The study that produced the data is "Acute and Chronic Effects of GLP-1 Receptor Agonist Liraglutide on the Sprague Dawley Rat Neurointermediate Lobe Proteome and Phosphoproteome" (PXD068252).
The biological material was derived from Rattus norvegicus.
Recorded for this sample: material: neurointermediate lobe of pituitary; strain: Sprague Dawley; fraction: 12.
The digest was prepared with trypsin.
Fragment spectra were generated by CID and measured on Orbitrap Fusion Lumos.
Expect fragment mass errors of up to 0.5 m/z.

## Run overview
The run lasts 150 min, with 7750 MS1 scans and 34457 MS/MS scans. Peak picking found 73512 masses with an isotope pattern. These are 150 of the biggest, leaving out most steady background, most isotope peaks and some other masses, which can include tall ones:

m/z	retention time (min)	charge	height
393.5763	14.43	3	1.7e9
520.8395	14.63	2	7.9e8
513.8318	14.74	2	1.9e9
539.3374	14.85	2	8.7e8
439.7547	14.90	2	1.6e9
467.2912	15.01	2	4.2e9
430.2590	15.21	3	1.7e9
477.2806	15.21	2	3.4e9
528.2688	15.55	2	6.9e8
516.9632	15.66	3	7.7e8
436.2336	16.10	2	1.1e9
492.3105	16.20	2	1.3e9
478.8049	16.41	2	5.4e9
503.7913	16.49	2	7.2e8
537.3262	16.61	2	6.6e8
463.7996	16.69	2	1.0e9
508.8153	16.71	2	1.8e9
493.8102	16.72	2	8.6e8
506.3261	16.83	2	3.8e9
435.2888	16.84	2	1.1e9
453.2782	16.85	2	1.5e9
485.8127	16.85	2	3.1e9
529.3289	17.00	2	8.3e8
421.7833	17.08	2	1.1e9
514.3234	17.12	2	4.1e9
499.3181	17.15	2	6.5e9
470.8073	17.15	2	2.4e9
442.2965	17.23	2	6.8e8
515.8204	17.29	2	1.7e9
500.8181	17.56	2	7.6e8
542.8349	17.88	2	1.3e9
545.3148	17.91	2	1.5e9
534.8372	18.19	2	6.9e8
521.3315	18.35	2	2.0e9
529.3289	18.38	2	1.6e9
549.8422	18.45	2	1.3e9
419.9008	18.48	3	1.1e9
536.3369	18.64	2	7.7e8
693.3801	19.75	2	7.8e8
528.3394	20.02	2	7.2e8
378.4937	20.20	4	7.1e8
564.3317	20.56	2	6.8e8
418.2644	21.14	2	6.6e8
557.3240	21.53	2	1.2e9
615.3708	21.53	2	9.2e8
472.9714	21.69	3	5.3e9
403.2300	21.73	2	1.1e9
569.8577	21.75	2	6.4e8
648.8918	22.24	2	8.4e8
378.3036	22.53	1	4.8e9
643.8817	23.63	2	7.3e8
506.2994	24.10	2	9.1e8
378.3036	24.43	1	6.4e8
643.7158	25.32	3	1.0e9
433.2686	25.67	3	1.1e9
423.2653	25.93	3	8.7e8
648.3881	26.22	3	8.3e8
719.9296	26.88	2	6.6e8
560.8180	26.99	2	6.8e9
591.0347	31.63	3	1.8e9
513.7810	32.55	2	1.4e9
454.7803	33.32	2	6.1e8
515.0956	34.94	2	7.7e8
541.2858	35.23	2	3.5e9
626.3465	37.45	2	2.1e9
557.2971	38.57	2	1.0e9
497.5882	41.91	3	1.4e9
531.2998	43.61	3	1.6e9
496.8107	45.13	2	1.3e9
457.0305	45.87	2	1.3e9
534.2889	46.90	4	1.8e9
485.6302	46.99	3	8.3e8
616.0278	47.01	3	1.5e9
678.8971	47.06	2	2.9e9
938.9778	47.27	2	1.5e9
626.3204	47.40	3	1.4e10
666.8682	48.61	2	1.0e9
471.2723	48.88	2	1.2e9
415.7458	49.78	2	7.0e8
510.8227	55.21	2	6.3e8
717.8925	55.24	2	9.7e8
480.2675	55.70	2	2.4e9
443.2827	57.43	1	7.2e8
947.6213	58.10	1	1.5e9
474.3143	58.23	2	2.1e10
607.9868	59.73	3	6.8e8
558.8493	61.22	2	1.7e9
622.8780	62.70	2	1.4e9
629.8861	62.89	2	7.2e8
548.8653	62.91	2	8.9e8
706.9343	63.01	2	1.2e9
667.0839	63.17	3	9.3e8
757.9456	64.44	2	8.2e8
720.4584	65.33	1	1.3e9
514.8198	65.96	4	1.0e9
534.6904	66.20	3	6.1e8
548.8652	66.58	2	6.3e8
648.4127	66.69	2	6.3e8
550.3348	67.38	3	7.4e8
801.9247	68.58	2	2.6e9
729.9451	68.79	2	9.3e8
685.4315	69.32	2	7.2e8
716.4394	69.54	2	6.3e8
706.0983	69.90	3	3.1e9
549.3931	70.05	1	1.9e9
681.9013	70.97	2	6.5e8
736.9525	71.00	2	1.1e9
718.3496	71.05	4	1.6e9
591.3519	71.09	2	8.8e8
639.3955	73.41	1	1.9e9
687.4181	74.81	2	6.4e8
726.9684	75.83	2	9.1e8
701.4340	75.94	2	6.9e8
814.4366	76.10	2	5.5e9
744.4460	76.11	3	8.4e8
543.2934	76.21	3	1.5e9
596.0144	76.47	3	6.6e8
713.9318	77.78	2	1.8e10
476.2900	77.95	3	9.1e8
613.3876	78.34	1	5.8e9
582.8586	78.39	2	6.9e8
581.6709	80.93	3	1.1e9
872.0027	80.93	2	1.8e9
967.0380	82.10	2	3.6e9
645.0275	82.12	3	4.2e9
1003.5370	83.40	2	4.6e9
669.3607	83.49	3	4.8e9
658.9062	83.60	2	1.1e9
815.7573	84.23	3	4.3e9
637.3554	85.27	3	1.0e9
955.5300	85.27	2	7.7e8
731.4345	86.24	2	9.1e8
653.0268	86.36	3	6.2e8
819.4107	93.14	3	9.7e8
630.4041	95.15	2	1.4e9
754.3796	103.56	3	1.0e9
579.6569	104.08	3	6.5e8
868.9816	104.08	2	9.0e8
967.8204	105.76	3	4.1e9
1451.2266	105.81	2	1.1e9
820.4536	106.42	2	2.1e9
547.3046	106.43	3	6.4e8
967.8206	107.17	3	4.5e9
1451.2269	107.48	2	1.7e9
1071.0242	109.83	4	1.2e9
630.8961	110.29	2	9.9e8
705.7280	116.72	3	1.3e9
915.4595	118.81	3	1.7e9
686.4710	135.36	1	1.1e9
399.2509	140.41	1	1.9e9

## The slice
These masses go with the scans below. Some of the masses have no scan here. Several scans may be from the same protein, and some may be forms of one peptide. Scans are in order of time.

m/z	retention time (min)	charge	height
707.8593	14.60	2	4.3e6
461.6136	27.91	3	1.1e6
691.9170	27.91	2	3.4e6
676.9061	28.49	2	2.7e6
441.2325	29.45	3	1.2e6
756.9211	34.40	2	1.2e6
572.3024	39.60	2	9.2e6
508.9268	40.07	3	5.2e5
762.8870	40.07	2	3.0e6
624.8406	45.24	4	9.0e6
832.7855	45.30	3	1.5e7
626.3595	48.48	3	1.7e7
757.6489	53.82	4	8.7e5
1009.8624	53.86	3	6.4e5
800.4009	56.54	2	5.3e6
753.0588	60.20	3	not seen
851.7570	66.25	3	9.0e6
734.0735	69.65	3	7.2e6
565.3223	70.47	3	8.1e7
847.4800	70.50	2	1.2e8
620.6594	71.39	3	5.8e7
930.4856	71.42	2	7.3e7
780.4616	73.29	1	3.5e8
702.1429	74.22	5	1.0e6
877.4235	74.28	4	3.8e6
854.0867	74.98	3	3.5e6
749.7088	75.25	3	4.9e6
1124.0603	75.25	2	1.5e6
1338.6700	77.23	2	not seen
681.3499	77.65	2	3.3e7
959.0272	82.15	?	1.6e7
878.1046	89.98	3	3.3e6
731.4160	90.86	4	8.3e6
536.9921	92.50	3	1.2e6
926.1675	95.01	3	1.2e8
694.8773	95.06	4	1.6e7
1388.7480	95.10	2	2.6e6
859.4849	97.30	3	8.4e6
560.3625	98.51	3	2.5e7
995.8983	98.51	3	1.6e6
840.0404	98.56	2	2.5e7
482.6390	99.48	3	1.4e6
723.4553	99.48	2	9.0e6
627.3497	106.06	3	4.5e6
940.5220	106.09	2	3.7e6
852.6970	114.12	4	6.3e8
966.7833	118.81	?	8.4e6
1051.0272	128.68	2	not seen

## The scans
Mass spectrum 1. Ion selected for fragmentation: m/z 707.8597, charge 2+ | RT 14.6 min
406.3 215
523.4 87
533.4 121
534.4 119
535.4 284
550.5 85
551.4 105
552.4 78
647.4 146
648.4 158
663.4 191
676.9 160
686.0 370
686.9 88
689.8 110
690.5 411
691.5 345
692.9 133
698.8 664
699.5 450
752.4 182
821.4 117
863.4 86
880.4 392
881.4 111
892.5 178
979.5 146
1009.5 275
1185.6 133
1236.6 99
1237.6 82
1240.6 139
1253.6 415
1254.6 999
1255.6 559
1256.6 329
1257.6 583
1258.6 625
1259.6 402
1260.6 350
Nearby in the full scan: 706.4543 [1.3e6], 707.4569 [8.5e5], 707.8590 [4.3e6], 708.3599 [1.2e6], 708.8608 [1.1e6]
Assigned peaks: 523.4 (y5) | 752.4 (y8) | 880.4 (y9) | 1009.5 (y10) | 406.3 (b1) | 535.4 (b2) | 663.4 (b3) | 821.4 (b5) | 892.5 (b6) | 979.5 (b7) | 1240.6 (b10) | 863.4 (y9-NH3) | 698.8 (prec-H2O 2+) | 881.4 (y9 isotope)
First choice: [TMTpro]-TEQGTASSSSR
Match confidence: 0.99

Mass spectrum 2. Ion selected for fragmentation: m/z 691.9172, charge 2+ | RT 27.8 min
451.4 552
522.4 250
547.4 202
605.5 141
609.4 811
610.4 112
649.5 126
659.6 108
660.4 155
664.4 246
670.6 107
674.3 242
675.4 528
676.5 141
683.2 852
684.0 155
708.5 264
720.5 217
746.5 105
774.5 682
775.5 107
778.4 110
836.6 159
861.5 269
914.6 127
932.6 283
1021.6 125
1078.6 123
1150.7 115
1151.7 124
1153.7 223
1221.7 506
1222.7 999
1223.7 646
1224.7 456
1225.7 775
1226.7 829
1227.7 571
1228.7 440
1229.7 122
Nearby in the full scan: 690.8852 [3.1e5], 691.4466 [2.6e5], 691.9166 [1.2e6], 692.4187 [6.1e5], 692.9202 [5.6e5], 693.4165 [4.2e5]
Assigned peaks: 451.4 (y1) | 522.4 (y2) | 609.4 (y3) | 708.5 (y4) | 836.6 (y5) | 1021.6 (y7) | 547.4 (b3) | 675.4 (b4) | 774.5 (b5) | 861.5 (b6) | 932.6 (b7) | 914.6 (b7-H2O) | 746.5 (a5) | 683.2 (prec-H2O 2+) | 610.4 (y3 isotope) | 676.5 (b4 isotope) | 775.5 (b5 isotope)
First choice: [TMTpro]-GGQQVSAK[TMTpro]
Match confidence: 0.99

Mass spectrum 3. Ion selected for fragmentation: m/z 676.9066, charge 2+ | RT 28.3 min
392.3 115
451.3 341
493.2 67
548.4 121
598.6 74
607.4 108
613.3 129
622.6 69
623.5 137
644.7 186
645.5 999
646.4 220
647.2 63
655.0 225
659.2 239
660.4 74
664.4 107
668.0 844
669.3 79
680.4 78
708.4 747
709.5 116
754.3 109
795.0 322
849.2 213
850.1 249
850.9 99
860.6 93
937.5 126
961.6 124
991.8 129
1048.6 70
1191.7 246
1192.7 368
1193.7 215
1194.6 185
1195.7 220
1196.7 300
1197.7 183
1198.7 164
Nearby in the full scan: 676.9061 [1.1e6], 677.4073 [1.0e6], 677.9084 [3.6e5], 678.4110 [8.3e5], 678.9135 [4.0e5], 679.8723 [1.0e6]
Assigned peaks: 451.3 (y1) | 548.4 (y2) | 645.5 (y3) | 860.6 (y6) | 961.6 (y7) | 392.3 (b1) | 493.2 (b2) | 607.4 (b4) | 708.4 (b5) | 680.4 (a5) | 668.0 (prec-H2O 2+) | 646.4 (y3 isotope) | 709.5 (b5 isotope)
First choice: [TMTpro]-STGGTPPK[TMTpro]
Match confidence: 0.99

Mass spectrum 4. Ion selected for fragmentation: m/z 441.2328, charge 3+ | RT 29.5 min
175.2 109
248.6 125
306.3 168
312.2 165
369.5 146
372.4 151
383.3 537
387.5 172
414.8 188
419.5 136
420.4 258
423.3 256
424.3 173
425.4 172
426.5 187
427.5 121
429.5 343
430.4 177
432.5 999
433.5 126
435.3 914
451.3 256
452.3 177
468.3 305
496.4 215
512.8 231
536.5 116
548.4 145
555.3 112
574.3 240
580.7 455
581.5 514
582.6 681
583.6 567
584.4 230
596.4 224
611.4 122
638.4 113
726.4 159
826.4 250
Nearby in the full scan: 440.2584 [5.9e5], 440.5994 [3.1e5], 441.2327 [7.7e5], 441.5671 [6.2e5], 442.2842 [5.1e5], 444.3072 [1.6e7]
Assigned peaks: 175.2 (y1) | 312.2 (y2) | 383.3 (y3) | 496.4 (y4) | 248.6 (y4 2+) | 611.4 (y5) | 306.3 (y5 2+) | 726.4 (y6) | 468.3 (b1) | 596.4 (b2) | 826.4 (b4) | 574.3 (b7 2+) | 435.3 (prec-H2O 3+)
First choice: [TMTpro]-YQDDLAHR
Match confidence: 0.99

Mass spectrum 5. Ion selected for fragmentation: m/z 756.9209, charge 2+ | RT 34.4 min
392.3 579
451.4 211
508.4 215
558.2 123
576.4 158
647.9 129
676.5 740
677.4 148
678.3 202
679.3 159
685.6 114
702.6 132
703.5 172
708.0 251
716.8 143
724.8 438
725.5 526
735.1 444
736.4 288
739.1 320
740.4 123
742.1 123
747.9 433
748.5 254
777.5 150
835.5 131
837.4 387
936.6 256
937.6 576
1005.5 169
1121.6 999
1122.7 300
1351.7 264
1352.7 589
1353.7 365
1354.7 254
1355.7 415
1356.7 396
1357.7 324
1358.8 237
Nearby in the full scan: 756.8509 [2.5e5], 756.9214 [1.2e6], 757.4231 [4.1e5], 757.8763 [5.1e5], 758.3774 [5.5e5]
Assigned peaks: 451.4 (y1) | 508.4 (y2) | 676.5 (y4) | 777.5 (y5) | 937.6 (y6) | 1121.6 (y8) | 392.3 (b1) | 576.4 (b3) | 736.4 (b4) | 837.4 (b5) | 1005.5 (b7) | 747.9 (prec-H2O 2+) | 677.4 (y4 isotope) | 1122.7 (y8 isotope)
First choice: [TMTpro]-SPSC[Carbamidomethyl]TPAGK[TMTpro]
Match confidence: 0.99

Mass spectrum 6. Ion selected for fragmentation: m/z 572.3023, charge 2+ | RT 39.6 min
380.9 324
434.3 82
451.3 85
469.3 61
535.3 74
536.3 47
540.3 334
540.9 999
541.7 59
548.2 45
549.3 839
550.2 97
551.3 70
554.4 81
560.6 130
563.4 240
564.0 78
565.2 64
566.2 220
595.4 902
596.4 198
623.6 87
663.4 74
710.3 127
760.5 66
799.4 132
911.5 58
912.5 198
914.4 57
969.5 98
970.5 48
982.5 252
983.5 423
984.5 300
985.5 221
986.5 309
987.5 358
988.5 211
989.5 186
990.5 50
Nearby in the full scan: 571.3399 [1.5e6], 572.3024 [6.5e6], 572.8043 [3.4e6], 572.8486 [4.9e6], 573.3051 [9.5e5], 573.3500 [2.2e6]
Assigned peaks: 595.4 (y5) | 710.3 (y6) | 434.3 (b1) | 549.3 (b2) | 799.4 (b4) | 912.5 (b5) | 969.5 (b6) | 563.4 (prec-H2O 2+) | 550.2 (b2 isotope) | 596.4 (y5 isotope) | 970.5 (b6 isotope)
First choice: [TMTpro]-EDSYLGR
Match confidence: 0.98

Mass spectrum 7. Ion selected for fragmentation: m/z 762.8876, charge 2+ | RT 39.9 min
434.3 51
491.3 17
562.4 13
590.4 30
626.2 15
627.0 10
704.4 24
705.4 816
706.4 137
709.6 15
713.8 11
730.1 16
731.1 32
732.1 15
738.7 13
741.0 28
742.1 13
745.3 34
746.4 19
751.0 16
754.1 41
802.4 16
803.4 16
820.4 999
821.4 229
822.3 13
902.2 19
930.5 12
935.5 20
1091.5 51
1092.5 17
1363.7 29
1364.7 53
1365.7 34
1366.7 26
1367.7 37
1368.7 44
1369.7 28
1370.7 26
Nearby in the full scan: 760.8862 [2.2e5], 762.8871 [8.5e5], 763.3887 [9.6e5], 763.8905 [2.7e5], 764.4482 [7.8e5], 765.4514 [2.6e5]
Assigned peaks: 820.4 (y7) | 935.5 (y8) | 1091.5 (y10) | 434.3 (b1) | 491.3 (b2) | 590.4 (b3) | 705.4 (b4) | 930.5 (b6) | 562.4 (a3) | 754.1 (prec-H2O 2+) | 821.4 (y7 isotope) | 1092.5 (y10 isotope)
First choice: [TMTpro]-EGVDPQTTSMR
Match confidence: 0.99

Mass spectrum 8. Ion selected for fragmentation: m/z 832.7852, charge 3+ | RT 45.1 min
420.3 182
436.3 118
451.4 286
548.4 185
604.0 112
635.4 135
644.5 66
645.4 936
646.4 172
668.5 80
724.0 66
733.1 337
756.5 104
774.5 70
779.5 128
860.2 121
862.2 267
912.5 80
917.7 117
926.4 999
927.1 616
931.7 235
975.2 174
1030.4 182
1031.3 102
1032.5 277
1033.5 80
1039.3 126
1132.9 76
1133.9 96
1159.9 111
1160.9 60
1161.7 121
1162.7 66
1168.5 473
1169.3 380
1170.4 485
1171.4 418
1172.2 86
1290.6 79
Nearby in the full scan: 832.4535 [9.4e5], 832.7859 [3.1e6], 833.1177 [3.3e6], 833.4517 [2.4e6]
Assigned peaks: 451.4 (y1) | 645.4 (y3) | 774.5 (y4) | 604.0 (y5 2+) | 668.5 (y6 2+) | 733.1 (y7 2+) | 931.7 (y11 2+) | 1039.3 (y13 2+) | 420.3 (b1) | 635.4 (b3) | 1032.5 (b7) | 1161.7 (b8) | 1290.6 (b9) | 862.2 (b10 2+) | 926.4 (b11 2+) | 756.5 (y4-H2O) | 724.0 (y7-H2O 2+) | 548.4 (y2 or b2) | 917.7 (b11-H2O 2+ or b6) | 975.2 (y12 2+ or b12 2+) | 646.4 (y3 isotope) | 1033.5 (b7 isotope) | 1162.7 (b8 isotope)
First choice: [TMTpro]-DQSPQGDEEK[TMTpro]EPPK[TMTpro]
Match confidence: 0.99

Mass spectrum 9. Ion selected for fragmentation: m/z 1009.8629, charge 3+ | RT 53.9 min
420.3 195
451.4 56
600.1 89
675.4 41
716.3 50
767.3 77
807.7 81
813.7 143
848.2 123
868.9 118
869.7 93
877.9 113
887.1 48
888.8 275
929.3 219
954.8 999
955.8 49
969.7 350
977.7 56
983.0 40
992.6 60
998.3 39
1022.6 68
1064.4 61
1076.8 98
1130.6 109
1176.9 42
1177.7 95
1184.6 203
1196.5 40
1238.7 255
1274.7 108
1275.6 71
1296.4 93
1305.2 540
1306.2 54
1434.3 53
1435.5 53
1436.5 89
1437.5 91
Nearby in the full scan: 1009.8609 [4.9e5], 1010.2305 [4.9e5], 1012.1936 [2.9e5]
Assigned peaks: 451.4 (y1) | 600.1 (y5 2+) | 813.7 (y9 2+) | 877.9 (y10 2+) | 1064.4 (y14 2+) | 1176.9 (y16 2+) | 420.3 (b1) | 675.4 (b4) | 1274.7 (b10) | 1196.5 (b17 2+) | 983.0 (y12-H2O 2+) | 868.9 (y10-H2O 2+ or y10-NH3 2+) | 1275.6 (b10 isotope)
First choice: [TMTpro]-DPGTPESGNDQPQSDK[TMTpro]ESVK[TMTpro]
Match confidence: 0.90

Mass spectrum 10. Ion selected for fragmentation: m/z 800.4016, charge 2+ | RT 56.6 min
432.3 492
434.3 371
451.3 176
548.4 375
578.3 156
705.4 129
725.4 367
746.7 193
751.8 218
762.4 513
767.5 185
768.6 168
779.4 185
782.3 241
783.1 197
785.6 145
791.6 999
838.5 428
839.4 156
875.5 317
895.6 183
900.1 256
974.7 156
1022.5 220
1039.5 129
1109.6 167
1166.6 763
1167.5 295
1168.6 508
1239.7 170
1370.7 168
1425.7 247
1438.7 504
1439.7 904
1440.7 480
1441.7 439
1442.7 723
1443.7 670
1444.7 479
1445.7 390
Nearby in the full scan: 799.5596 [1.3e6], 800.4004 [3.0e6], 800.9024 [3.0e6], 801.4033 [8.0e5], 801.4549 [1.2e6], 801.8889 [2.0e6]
Assigned peaks: 432.3 (y4) | 705.4 (y7) | 762.4 (y8) | 875.5 (y9) | 1022.5 (y10) | 1109.6 (y11) | 1166.6 (y12) | 434.3 (b1) | 578.3 (b3) | 725.4 (b4) | 838.5 (b5) | 895.6 (b6) | 1039.5 (b8) | 1168.6 (b9) | 1239.7 (b10) | 1425.7 (b12) | 791.6 (prec-H2O 2+) | 839.4 (b5 isotope) | 1167.5 (y12 isotope)
First choice: [TMTpro]-EGSFLGGSEAGER
Match confidence: 0.99

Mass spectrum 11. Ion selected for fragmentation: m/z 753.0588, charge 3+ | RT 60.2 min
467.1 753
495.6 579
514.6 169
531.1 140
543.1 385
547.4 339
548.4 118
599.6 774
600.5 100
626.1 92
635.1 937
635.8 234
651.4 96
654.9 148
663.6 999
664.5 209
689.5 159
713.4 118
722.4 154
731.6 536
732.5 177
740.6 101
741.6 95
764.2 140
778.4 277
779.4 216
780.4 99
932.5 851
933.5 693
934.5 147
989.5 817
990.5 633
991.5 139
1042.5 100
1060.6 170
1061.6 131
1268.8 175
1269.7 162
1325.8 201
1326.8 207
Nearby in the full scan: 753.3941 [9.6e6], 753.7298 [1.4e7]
Assigned peaks: 778.4 (y8) | 932.5 (y10) | 467.1 (y10 2+) | 989.5 (y11) | 495.6 (y11 2+) | 1060.6 (y12) | 531.1 (y12 2+) | 651.4 (y15 2+) | 764.2 (y17 2+) | 547.4 (b2) | 543.1 (b8 2+) | 599.6 (b9 2+) | 1268.8 (b10) | 635.1 (b10 2+) | 1325.8 (b11) | 663.6 (b11 2+) | 740.6 (b13 2+) | 713.4 (b4-H2O) | 626.1 (b10-H2O 2+) | 731.6 (b13-H2O 2+ or b4) | 1042.5 (b20 2+ or y12-H2O) | 548.4 (b2 isotope) | 990.5 (y11 isotope) | 1061.6 (y12 isotope) | 1269.7 (b10 isotope) | 1326.8 (b11 isotope)
First choice: [TMTpro]-NQPSPQAGLAGPGPSGYGAAR
Match confidence: 0.90

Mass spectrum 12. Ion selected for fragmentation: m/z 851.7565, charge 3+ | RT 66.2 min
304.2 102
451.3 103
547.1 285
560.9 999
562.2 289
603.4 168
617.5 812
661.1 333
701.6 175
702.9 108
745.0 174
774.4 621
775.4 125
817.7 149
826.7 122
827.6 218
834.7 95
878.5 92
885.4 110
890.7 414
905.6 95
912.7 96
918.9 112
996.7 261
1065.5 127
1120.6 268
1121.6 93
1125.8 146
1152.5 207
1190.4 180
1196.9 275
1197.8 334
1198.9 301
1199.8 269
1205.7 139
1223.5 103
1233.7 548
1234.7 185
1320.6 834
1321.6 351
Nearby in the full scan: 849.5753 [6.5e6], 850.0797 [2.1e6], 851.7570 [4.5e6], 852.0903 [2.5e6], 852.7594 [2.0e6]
Assigned peaks: 304.2 (y2) | 562.2 (y4) | 774.4 (y6) | 1065.5 (y8) | 1152.5 (y9) | 1223.5 (y10) | 1320.6 (y11) | 661.1 (y11 2+) | 1120.6 (b7) | 560.9 (b7 2+) | 1233.7 (b8) | 617.5 (b8 2+) | 701.6 (b10 2+) | 745.0 (b11 2+) | 826.7 (b12 2+) | 890.7 (b13 2+) | 996.7 (b15 2+) | 1125.8 (b17 2+) | 1190.4 (b18 2+) | 885.4 (y7-NH3) | 603.4 (y10-H2O 2+) | 817.7 (b12-H2O 2+) | 1205.7 (a8) | 775.4 (y6 isotope) | 1121.6 (b7 isotope) | 1234.7 (b8 isotope) | 1321.6 (y11 isotope)
First choice: [TMTpro]-ARPEAYQIPASYQPDEEER
Match confidence: 0.99

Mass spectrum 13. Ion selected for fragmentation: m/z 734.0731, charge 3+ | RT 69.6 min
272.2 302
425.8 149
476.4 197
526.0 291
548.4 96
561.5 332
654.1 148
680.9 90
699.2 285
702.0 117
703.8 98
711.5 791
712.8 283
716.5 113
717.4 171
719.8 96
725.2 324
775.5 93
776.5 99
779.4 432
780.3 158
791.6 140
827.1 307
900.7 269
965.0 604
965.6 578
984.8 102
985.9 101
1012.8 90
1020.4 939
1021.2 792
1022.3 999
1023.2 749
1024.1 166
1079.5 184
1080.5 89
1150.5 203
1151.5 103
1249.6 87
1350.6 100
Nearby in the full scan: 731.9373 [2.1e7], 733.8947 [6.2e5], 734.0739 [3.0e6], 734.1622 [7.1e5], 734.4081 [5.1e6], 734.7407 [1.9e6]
Assigned peaks: 272.2 (y2) | 548.4 (y4) | 779.4 (y6) | 1022.3 (y8) | 1079.5 (y9) | 1150.5 (y10) | 1249.6 (y11) | 1350.6 (y12) | 425.8 (b2 2+) | 476.4 (b3 2+) | 526.0 (b4 2+) | 561.5 (b5 2+) | 654.1 (b7 2+) | 711.5 (b8 2+) | 791.6 (b9 2+) | 827.1 (b10 2+) | 900.7 (b11 2+) | 965.0 (b12 2+) | 780.3 (y6 isotope) | 1023.2 (y8 isotope) | 1080.5 (y9 isotope) | 1151.5 (y10 isotope)
First choice: [TMTpro]-K[TMTpro]ITVAGQDC[Carbamidomethyl]AFEPR
Match confidence: 0.99

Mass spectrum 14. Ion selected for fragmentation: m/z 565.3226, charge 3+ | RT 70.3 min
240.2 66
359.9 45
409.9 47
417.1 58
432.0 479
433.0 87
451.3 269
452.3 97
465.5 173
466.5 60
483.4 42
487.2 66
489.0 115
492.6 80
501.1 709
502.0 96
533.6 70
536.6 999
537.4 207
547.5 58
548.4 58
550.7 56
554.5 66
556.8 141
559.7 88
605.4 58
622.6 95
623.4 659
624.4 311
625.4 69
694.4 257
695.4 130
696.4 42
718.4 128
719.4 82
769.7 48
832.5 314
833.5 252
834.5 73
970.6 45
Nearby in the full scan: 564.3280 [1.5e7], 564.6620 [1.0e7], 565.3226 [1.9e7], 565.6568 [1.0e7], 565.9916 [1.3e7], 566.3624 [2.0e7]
Assigned peaks: 451.3 (y1) | 623.4 (y3) | 694.4 (y4) | 432.0 (y6 2+) | 489.0 (y7 2+) | 718.4 (b3) | 832.5 (b4) | 465.5 (b5 2+) | 501.1 (b6 2+) | 536.6 (b7 2+) | 605.4 (y3-H2O) | 622.6 (b9 2+ or y9-H2O 2+) | 559.7 (prec-H2O 3+) | 452.3 (y1 isotope) | 624.4 (y3 isotope) | 695.4 (y4 isotope)
First choice: [TMTpro]-QWVNPAAGDK[TMTpro]
Match confidence: 0.99

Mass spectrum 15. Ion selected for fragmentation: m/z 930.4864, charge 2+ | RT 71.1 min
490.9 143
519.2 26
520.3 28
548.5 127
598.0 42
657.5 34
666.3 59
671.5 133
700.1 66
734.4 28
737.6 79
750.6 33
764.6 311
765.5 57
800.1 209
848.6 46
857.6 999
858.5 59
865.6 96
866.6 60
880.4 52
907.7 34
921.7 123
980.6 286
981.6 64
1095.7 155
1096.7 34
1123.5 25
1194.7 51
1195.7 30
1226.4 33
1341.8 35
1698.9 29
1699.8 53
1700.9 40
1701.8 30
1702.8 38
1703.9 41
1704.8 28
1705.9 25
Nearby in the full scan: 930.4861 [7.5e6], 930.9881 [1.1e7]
Assigned peaks: 519.2 (y5) | 666.3 (y6) | 880.4 (y8) | 1123.5 (y10) | 737.6 (b1) | 865.6 (b2) | 980.6 (b3) | 1095.7 (b4) | 1194.7 (b5) | 598.0 (b5 2+) | 1341.8 (b6) | 671.5 (b6 2+) | 764.6 (b8 2+) | 800.1 (b9 2+) | 857.6 (b10 2+) | 848.6 (b2-NH3) | 921.7 (prec-H2O 2+) | 866.6 (b2 isotope) | 981.6 (b3 isotope) | 1096.7 (b4 isotope) | 1195.7 (b5 isotope)
First choice: [TMTpro]-K[TMTpro]QN[Deamidated]DVFGEADQ
Match confidence: 0.95

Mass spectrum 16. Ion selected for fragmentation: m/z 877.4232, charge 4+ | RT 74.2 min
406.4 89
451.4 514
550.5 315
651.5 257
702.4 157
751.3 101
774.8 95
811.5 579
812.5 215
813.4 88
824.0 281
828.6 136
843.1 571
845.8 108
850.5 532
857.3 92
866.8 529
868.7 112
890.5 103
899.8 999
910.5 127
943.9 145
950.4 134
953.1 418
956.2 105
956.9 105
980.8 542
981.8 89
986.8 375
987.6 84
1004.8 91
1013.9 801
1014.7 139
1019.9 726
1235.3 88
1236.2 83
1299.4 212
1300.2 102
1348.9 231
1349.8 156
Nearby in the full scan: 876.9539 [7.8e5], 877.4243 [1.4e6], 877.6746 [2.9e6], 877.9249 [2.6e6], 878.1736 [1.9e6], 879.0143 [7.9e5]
Assigned peaks: 451.4 (y1) | 550.5 (y2) | 651.5 (y3) | 811.5 (y4) | 406.4 (y4 2+) | 910.5 (y5) | 751.3 (b17 3+) | 774.8 (b18 3+) | 1235.3 (b19 2+) | 824.0 (b19 3+) | 843.1 (b20 3+) | 1299.4 (b21 2+) | 866.8 (b21 3+) | 1348.9 (b22 2+) | 899.8 (b22 3+) | 953.1 (b23 3+) | 986.8 (b24 3+) | 812.5 (y4 isotope)
First choice: [TMTpro]-HQGPC[Carbamidomethyl]DQTPSPC[Carbamidomethyl]HGVQC[Carbamidomethyl]AFGAVC[Carbamidomethyl]TVK[TMTpro]
Match confidence: 0.90

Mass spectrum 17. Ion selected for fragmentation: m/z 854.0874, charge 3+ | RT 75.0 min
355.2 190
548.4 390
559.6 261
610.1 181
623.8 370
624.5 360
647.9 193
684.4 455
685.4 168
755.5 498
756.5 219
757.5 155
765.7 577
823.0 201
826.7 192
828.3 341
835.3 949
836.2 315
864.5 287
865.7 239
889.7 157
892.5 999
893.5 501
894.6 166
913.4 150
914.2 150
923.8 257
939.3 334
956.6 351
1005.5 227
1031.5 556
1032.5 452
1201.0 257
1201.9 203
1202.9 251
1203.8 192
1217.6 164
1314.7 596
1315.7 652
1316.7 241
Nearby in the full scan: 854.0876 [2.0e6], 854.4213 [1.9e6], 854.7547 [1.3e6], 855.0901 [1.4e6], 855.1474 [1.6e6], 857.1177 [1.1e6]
Assigned peaks: 1031.5 (y9) | 1217.6 (y11) | 1314.7 (y12) | 835.3 (y15 2+) | 939.3 (y17 2+) | 684.4 (b3) | 755.5 (b4) | 892.5 (b5) | 559.6 (b7 2+) | 623.8 (b8 2+) | 765.7 (b11 2+) | 913.4 (b14-H2O 2+) | 864.5 (a5) | 1315.7 (a9) | 685.4 (b3 isotope) | 756.5 (b4 isotope) | 893.5 (b5 isotope) | 1032.5 (y9 isotope)
First choice: [TMTpro]-YSEAHPQEPADGQEVLQAMR
Match confidence: 0.90

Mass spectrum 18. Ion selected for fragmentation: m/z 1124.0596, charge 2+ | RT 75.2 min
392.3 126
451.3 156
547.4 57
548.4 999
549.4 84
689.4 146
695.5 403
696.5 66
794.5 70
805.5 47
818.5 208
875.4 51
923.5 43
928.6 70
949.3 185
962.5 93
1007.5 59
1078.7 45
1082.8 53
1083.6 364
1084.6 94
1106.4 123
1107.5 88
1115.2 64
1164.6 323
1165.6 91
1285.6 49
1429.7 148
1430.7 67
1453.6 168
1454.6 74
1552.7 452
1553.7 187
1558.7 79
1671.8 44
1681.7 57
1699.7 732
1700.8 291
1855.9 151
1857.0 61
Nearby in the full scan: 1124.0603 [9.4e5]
Assigned peaks: 451.3 (y1) | 548.4 (y2) | 695.5 (y3) | 794.5 (y4) | 923.5 (y5) | 1083.6 (y6) | 1285.6 (y8) | 1429.7 (y10) | 1558.7 (y11) | 1855.9 (y14) | 928.6 (y14 2+) | 392.3 (b1) | 689.4 (b4) | 818.5 (b5) | 875.4 (b6) | 962.5 (b7) | 1164.6 (b9) | 1453.6 (b11) | 1552.7 (b12) | 1699.7 (b13) | 1681.7 (b13-H2O) | 1671.8 (a13) | 1115.2 (prec-H2O 2+) | 549.4 (y2 isotope) | 696.5 (y3 isotope) | 1084.6 (y6 isotope) | 1165.6 (b9 isotope) | 1430.7 (y10 isotope) | 1454.6 (b11 isotope) | 1553.7 (b12 isotope) | 1700.8 (b13 isotope) | 1857.0 (y14 isotope)
First choice: [TMTpro]-SPAEEGSSDC[Carbamidomethyl]EVFPK[TMTpro]
Match confidence: 0.99

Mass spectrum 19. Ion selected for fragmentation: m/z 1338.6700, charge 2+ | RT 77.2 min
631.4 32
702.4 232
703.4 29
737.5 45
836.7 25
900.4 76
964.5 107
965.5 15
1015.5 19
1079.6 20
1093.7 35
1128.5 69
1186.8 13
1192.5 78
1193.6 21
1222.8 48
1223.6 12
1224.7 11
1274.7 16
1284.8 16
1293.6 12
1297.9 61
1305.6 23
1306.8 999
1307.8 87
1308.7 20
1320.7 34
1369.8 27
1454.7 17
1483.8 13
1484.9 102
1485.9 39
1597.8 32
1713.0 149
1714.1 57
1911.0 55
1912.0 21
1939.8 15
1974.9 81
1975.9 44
Assigned peaks: 631.4 (y5) | 702.4 (y6) | 964.5 (y8) | 1192.5 (y10) | 1939.8 (y16) | 737.5 (b1) | 836.7 (b2) | 1093.7 (b4) | 1222.8 (b5) | 1369.8 (b6) | 1484.9 (b7) | 1597.8 (b8) | 1713.0 (b9) | 1974.9 (b11) | 703.4 (y6 isotope) | 965.5 (y8 isotope) | 1193.6 (y10 isotope) | 1223.6 (b5 isotope) | 1485.9 (b7 isotope) | 1714.1 (b9 isotope) | 1975.9 (b11 isotope)
First choice: [TMTpro]-K[TMTpro]VQEEFDIDM[Oxidation]DAPETER
Match confidence: 0.99

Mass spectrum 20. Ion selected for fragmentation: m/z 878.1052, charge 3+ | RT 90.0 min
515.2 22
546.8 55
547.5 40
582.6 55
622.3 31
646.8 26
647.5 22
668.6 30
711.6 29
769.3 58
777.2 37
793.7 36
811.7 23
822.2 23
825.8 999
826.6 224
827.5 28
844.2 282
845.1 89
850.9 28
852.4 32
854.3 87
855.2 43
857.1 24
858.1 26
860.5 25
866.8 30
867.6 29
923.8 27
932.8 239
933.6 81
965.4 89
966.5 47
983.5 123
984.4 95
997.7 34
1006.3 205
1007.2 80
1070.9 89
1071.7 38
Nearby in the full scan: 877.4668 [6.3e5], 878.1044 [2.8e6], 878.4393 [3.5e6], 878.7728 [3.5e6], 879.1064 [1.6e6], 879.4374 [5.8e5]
Assigned peaks: 711.6 (y10 2+) | 777.2 (y11 2+) | 825.8 (y12 2+) | 932.8 (y14 2+) | 1006.3 (y15 2+) | 1070.9 (y16 2+) | 622.3 (b5) | 769.3 (b6) | 983.5 (b8) | 965.4 (b8-H2O) | 966.5 (b8-H2O isotope) | 984.4 (b8 isotope)
First choice: AEEYEFLTPMEEAPK[TMTpro]GM[Oxidation]LAR
Match confidence: 0.65
Next best: AEEYEFLTPMEEAP[Oxidation]K[TMTpro]GMLAR (0.20)
The site of the modification is ambiguous.

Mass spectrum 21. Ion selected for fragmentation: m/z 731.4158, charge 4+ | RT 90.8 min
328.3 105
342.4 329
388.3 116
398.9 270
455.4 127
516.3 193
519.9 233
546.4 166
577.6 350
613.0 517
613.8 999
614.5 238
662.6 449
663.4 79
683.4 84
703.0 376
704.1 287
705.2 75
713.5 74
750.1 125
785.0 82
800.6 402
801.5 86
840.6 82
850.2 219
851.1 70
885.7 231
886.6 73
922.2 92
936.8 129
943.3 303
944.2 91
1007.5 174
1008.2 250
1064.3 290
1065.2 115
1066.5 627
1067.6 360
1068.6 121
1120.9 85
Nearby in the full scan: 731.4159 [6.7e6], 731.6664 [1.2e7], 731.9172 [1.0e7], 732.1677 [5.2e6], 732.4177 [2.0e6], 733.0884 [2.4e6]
Assigned peaks: 840.6 (y7) | 1066.5 (y9) | 750.1 (y10 2+) | 800.6 (y11 2+) | 850.2 (y12 2+) | 885.7 (y13 2+) | 943.3 (y14 2+) | 1007.5 (y15 2+) | 1064.3 (y16 2+) | 1120.9 (y17 2+) | 546.4 (b2) | 683.4 (b3) | 342.4 (b3 2+) | 398.9 (b4 2+) | 455.4 (b5 2+) | 519.9 (b6 2+) | 577.6 (b7 2+) | 613.0 (b8 2+) | 662.6 (b9 2+) | 785.0 (b15 3+) | 936.8 (b19 3+) | 1067.6 (y9 isotope)
First choice: [TMTpro]-QLHLLEDAVTK[TMTpro]PELRPC[Carbamidomethyl]PTP
Match confidence: 0.99

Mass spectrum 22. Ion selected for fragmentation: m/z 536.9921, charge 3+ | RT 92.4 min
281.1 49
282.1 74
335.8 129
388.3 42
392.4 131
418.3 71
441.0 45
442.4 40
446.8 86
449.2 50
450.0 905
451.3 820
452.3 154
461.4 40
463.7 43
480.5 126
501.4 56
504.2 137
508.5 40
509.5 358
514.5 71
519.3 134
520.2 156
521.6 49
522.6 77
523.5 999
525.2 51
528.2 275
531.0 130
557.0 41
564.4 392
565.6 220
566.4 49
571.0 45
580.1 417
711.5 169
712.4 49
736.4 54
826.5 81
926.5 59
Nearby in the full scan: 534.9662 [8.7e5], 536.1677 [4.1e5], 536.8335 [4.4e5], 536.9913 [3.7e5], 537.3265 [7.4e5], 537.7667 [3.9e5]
Assigned peaks: 451.3 (y1) | 564.4 (y2) | 711.5 (y3) | 826.5 (y4) | 528.2 (y6 2+) | 442.4 (b1) | 335.8 (b3 2+) | 392.4 (b4 2+) | 450.0 (b5 2+) | 523.5 (b6 2+) | 580.1 (b7 2+) | 461.4 (y5-H2O 2+) | 514.5 (b6-H2O 2+) | 571.0 (b7-H2O 2+) | 519.3 (y6-NH3 2+ or y6-H2O 2+) | 531.0 (prec-H2O 3+) | 452.3 (y1 isotope) | 712.4 (y3 isotope)
First choice: [TMTpro]-HLDLDFLK[TMTpro]
Match confidence: 0.99

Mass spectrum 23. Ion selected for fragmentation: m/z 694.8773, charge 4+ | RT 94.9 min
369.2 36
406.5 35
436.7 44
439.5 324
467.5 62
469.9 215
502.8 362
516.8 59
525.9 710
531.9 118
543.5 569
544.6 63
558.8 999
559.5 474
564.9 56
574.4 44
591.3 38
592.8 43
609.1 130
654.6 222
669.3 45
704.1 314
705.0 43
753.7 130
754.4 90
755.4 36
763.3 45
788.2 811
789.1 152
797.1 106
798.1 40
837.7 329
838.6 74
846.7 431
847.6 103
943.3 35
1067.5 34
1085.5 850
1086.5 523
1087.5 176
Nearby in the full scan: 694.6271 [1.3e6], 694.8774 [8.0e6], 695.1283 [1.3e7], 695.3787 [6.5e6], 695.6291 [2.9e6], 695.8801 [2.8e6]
Assigned peaks: 591.3 (y5) | 754.4 (y6) | 1085.5 (y9) | 543.5 (y9 2+) | 592.8 (y10 2+) | 369.2 (b1 2+) | 467.5 (b3 2+) | 516.8 (b4 2+) | 654.6 (b6 2+) | 704.1 (b7 2+) | 753.7 (b8 2+) | 797.1 (b9 2+) | 846.7 (b10 2+) | 1067.5 (y9-H2O) | 788.2 (b9-H2O 2+) | 837.7 (b10-H2O 2+) | 755.4 (y6 isotope) | 1086.5 (y9 isotope)
First choice: [TMTpro]-K[TMTpro]PVVDC[Carbamidomethyl]VVSVPSFYTDAER
Match confidence: 0.99

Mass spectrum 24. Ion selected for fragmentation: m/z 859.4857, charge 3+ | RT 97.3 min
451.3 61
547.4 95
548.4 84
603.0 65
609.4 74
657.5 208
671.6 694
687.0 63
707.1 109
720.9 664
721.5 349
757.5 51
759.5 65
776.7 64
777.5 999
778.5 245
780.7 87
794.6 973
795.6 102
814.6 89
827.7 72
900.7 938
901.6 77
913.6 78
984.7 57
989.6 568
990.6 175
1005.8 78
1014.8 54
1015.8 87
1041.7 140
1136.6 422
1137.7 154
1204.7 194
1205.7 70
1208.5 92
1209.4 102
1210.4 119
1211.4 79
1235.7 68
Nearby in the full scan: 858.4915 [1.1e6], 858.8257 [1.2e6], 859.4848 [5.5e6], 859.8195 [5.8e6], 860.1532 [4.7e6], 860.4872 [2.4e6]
Assigned peaks: 451.3 (y1) | 609.4 (y3) | 777.5 (y5) | 989.6 (y7) | 1136.6 (y8) | 1235.7 (y9) | 687.0 (y10 2+) | 1015.8 (y16 2+) | 547.4 (b2) | 757.5 (b4) | 814.6 (b5) | 913.6 (b6) | 1041.7 (b7) | 1204.7 (b8) | 671.6 (b9 2+) | 720.9 (b10 2+) | 794.6 (b11 2+) | 900.7 (b13 2+) | 984.7 (b15 2+) | 778.5 (y5 isotope) | 990.6 (y7 isotope) | 1137.7 (y8 isotope) | 1205.7 (b8 isotope)
First choice: [TMTpro]-ELPLGVQYHVFPDPAGTK[TMTpro]
Match confidence: 0.99

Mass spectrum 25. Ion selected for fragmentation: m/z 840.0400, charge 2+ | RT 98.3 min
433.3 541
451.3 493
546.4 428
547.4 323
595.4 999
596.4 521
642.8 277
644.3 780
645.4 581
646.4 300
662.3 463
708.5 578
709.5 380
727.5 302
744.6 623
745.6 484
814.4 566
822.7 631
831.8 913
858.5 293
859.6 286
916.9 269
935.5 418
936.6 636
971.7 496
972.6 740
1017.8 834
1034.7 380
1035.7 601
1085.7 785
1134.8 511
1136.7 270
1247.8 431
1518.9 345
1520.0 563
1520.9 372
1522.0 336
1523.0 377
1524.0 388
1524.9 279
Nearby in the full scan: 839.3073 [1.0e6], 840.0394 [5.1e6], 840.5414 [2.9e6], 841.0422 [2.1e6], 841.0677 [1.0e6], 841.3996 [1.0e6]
Assigned peaks: 451.3 (y1) | 595.4 (y3) | 708.5 (y4) | 935.5 (y6) | 1034.7 (y7) | 433.3 (b1) | 546.4 (b2) | 744.6 (b4) | 858.5 (b5) | 971.7 (b6) | 727.5 (b4-NH3) | 596.4 (y3 isotope)
First choice: [TMTpro]-QIVVNLLGSK[TMTpro]
Match confidence: 0.99

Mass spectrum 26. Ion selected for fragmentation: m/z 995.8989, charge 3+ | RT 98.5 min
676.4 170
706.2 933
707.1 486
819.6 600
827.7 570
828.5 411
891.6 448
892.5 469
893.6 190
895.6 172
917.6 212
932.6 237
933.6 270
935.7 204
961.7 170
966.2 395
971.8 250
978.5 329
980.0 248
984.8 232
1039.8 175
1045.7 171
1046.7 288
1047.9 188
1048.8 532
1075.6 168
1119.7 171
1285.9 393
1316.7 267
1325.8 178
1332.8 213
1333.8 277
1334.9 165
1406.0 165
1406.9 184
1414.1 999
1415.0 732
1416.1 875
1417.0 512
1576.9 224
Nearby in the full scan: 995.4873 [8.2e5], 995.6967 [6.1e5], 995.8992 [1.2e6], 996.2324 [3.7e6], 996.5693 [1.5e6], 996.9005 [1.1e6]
Assigned peaks: 891.6 (y7) | 706.2 (y9 2+) | 827.7 (y11 2+) | 935.7 (y13 2+) | 819.6 (b5) | 932.6 (b6) | 1045.7 (b7) | 1332.8 (b10) | 676.4 (y5-NH3)
First choice: [TMTpro]-ITTAQLLATDQDSK[TMTpro]PTELIYR
Match confidence: 0.90

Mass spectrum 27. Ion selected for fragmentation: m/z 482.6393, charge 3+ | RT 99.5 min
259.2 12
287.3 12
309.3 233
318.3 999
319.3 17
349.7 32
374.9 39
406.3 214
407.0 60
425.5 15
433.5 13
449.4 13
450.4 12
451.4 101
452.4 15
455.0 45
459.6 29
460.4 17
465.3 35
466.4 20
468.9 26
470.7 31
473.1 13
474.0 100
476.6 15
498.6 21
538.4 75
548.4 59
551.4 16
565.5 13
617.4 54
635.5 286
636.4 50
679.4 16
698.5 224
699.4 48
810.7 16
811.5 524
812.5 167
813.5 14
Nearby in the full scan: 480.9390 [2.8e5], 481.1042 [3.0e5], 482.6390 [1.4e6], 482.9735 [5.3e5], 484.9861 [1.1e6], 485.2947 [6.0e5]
Assigned peaks: 451.4 (y1) | 538.4 (y2) | 635.5 (y3) | 318.3 (y3 2+) | 374.9 (y4 2+) | 698.5 (b3) | 811.5 (b4) | 406.3 (b4 2+) | 455.0 (b5 2+) | 617.4 (y3-H2O) | 452.4 (y1 isotope) | 636.4 (y3 isotope) | 699.4 (b3 isotope) | 812.5 (b4 isotope)
First choice: [TMTpro]-VFFLPSK[TMTpro]
Match confidence: 0.99

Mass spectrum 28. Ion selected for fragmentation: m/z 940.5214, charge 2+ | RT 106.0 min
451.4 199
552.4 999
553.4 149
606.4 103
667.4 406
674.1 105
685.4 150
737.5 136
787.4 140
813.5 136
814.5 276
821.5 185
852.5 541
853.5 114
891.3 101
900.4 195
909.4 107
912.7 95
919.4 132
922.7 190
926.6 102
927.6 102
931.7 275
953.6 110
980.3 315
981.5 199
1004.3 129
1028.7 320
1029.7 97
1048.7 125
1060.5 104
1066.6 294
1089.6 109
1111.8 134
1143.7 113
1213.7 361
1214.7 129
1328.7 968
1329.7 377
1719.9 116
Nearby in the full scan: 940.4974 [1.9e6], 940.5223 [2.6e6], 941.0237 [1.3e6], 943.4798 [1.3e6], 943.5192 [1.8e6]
Assigned peaks: 451.4 (y1) | 552.4 (y2) | 667.4 (y3) | 814.5 (y4) | 927.6 (y5) | 1028.7 (y6) | 1143.7 (y7) | 606.4 (b3) | 737.5 (b4) | 852.5 (b5) | 953.6 (b6) | 1066.6 (b7) | 1213.7 (b8) | 1328.7 (b9) | 685.4 (y9-H2O 2+) | 1048.7 (b7-H2O) | 931.7 (prec-H2O 2+) | 553.4 (y2 isotope) | 853.5 (b5 isotope) | 1029.7 (y6 isotope) | 1214.7 (b8 isotope) | 1329.7 (b9 isotope)
First choice: [TMTpro]-STLMDTLFN[Deamidated]TK[TMTpro]
Match confidence: 0.99

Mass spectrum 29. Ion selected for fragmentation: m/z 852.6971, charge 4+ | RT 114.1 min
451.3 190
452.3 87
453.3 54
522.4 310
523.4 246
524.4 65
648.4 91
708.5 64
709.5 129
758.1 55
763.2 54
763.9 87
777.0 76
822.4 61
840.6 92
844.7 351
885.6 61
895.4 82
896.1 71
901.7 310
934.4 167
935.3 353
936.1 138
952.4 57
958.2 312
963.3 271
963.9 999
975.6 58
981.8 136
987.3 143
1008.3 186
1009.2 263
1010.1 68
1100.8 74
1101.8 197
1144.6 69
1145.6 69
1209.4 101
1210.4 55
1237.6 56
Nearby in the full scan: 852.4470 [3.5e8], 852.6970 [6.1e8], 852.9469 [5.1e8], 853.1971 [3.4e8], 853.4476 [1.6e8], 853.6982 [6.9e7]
Assigned peaks: none
First choice: not identified

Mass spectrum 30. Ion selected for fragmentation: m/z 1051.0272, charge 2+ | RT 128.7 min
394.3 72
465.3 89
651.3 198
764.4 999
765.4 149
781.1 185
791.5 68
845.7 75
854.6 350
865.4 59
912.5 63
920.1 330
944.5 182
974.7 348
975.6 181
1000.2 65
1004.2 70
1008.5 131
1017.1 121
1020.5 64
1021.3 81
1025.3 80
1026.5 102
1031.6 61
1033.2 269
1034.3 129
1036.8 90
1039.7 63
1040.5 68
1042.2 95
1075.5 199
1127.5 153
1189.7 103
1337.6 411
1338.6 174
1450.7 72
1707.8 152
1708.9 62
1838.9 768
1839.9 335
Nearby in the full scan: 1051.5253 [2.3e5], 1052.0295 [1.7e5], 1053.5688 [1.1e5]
Assigned peaks: 394.3 (y3) | 912.5 (y7) | 1040.5 (y8) | 1127.5 (y9) | 1337.6 (y11) | 1450.7 (y12) | 465.3 (b1) | 651.3 (b3) | 764.4 (b4) | 974.7 (b6) | 1189.7 (b8) | 1707.8 (b12) | 1838.9 (b13) | 1042.2 (prec-H2O 2+) | 765.4 (b4 isotope) | 975.6 (b6 isotope) | 1338.6 (y11 isotope) | 1708.9 (b12 isotope) | 1839.9 (b13 isotope)
First choice: [TMTpro]-C[Carbamidomethyl]SVLPLSQNQEFMPF
Match confidence: 0.99

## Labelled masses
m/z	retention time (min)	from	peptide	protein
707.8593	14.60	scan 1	[TMTpro]-TEQGTASSSSR	Fras1
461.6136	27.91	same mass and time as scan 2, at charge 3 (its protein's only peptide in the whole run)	[TMTpro]-GGQQVSAK[TMTpro]	Gatad2a (rests on one peptide)
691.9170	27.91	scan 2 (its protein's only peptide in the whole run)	[TMTpro]-GGQQVSAK[TMTpro]	Gatad2a (rests on one peptide)
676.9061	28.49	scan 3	[TMTpro]-STGGTPPK[TMTpro]	Emcn
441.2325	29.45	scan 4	[TMTpro]-YQDDLAHR	Rbck1
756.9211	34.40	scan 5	[TMTpro]-SPSC[Carbamidomethyl]TPAGK[TMTpro]	Cdc42bpa
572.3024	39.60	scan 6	[TMTpro]-EDSYLGR	Qsox1
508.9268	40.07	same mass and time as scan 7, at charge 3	[TMTpro]-EGVDPQTTSMR	Gdi1
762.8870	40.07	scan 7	[TMTpro]-EGVDPQTTSMR	Gdi1
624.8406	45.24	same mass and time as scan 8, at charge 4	[TMTpro]-DQSPQGDEEK[TMTpro]EPPK[TMTpro]	Kank4
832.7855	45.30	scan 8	[TMTpro]-DQSPQGDEEK[TMTpro]EPPK[TMTpro]	Kank4
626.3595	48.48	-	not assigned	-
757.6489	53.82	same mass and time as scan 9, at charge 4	[TMTpro]-DPGTPESGNDQPQSDK[TMTpro]ESVK[TMTpro]	Emcn
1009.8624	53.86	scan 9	[TMTpro]-DPGTPESGNDQPQSDK[TMTpro]ESVK[TMTpro]	Emcn
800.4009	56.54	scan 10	[TMTpro]-EGSFLGGSEAGER	Vgf
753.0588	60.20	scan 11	[TMTpro]-NQPSPQAGLAGPGPSGYGAAR	Synj1
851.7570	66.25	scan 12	[TMTpro]-ARPEAYQIPASYQPDEEER	Rbck1
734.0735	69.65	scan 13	[TMTpro]-K[TMTpro]ITVAGQDC[Carbamidomethyl]AFEPR	Plxnb2
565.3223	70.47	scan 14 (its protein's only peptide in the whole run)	[TMTpro]-QWVNPAAGDK[TMTpro]	Hp (rests on one peptide)
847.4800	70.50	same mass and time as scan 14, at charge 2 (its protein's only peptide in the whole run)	[TMTpro]-QWVNPAAGDK[TMTpro]	Hp (rests on one peptide)
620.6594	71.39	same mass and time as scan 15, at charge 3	[TMTpro]-K[TMTpro]QN[Deamidated]DVFGEADQ	Gdi1
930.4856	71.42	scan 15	[TMTpro]-K[TMTpro]QN[Deamidated]DVFGEADQ	Gdi1
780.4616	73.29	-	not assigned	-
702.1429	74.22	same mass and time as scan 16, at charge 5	[TMTpro]-HQGPC[Carbamidomethyl]DQTPSPC[Carbamidomethyl]HGVQC[Carbamidomethyl]AFGAVC[Carbamidomethyl]TVK[TMTpro]	Agrn
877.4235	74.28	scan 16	[TMTpro]-HQGPC[Carbamidomethyl]DQTPSPC[Carbamidomethyl]HGVQC[Carbamidomethyl]AFGAVC[Carbamidomethyl]TVK[TMTpro]	Agrn
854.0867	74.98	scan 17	[TMTpro]-YSEAHPQEPADGQEVLQAMR	Qsox1
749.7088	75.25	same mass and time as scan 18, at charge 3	[TMTpro]-SPAEEGSSDC[Carbamidomethyl]EVFPK[TMTpro]	Hspa4
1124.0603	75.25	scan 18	[TMTpro]-SPAEEGSSDC[Carbamidomethyl]EVFPK[TMTpro]	Hspa4
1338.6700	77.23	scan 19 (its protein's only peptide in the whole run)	[TMTpro]-K[TMTpro]VQEEFDIDM[Oxidation]DAPETER	Pcp4 (rests on one peptide)
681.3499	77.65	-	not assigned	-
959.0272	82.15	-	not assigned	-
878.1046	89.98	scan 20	AEEYEFLTPMEEAPK[TMTpro]GM[Oxidation]LAR (site uncertain)	Arhgdia
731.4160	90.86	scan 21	[TMTpro]-QLHLLEDAVTK[TMTpro]PELRPC[Carbamidomethyl]PTP	Agrn
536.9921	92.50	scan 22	[TMTpro]-HLDLDFLK[TMTpro]	Kank4
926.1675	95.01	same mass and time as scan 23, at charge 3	[TMTpro]-K[TMTpro]PVVDC[Carbamidomethyl]VVSVPSFYTDAER	Hspa4
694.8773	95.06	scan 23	[TMTpro]-K[TMTpro]PVVDC[Carbamidomethyl]VVSVPSFYTDAER	Hspa4
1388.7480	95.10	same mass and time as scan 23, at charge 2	[TMTpro]-K[TMTpro]PVVDC[Carbamidomethyl]VVSVPSFYTDAER	Hspa4
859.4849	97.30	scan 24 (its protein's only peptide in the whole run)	[TMTpro]-ELPLGVQYHVFPDPAGTK[TMTpro]	Fpgt (rests on one peptide)
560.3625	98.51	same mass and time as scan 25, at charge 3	[TMTpro]-QIVVNLLGSK[TMTpro]	Synj1
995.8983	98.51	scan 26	[TMTpro]-ITTAQLLATDQDSK[TMTpro]PTELIYR	Fras1
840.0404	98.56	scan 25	[TMTpro]-QIVVNLLGSK[TMTpro]	Synj1
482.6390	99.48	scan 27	[TMTpro]-VFFLPSK[TMTpro]	Plxnb2
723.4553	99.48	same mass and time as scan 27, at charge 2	[TMTpro]-VFFLPSK[TMTpro]	Plxnb2
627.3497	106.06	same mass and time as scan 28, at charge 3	[TMTpro]-STLMDTLFN[Deamidated]TK[TMTpro]	Septin11
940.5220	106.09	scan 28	[TMTpro]-STLMDTLFN[Deamidated]TK[TMTpro]	Septin11
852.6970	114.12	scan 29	not assigned	-
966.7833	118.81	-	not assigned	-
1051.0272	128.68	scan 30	[TMTpro]-C[Carbamidomethyl]SVLPLSQNQEFMPF	Gars1

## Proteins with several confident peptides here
- Scans 1 and 26: 2 peptides of Extracellular matrix organizing protein FRAS1 (Fras1, A0A8I6AIZ0). These scans cover residues 2220-2240 and 2593-2603 of its 4014 residues.
- Scans 3 and 9: 2 peptides of Endomucin (Emcn, Q6AY82). These scans cover residues 48-55 and 209-228 of its 250 residues.
- Scans 4 and 12: 2 peptides of RanBP-type and C3HC4-type zinc finger-containing protein 1 (Rbck1, Q62921). These scans cover residues 217-235 and 412-419 of its 508 residues.
- Scans 6 and 17: 2 peptides of Sulfhydryl oxidase 1 (Qsox1, Q6IUU3). These scans cover residues 198-204 and 424-443 of its 750 residues.
- Scans 7 and 15: 2 peptides of Rab GDP dissociation inhibitor alpha (Gdi1, P50398). These scans cover residues 159-169 and 437-447 of its 447 residues.
- Scans 8 and 22: 2 peptides of KN motif and ankyrin repeat domains 4 (Kank4, D4A6X3). These scans cover residues 18-31 and 44-51 of its 1020 residues.
- Scans 11 and 25: 2 peptides of Synaptojanin-1 (Synj1, Q62910). These scans cover residues 296-305 and 1172-1192 of its 1574 residues.
- Scans 13 and 27: 2 peptides of Plexin-B2 (Plxnb2, A6K7K6). These scans cover residues 840-853 and 1287-1293 of its 1841 residues.
- Scans 16 and 21: 2 peptides of Agrin (Agrn, P25304). These scans cover residues 352-377 and 1940-1959 of its 1959 residues.
- Scans 18 and 23: 2 peptides of Heat shock 70 kDa protein 4 (Hspa4, O88600). These scans cover residues 135-153 and 408-422 of its 840 residues.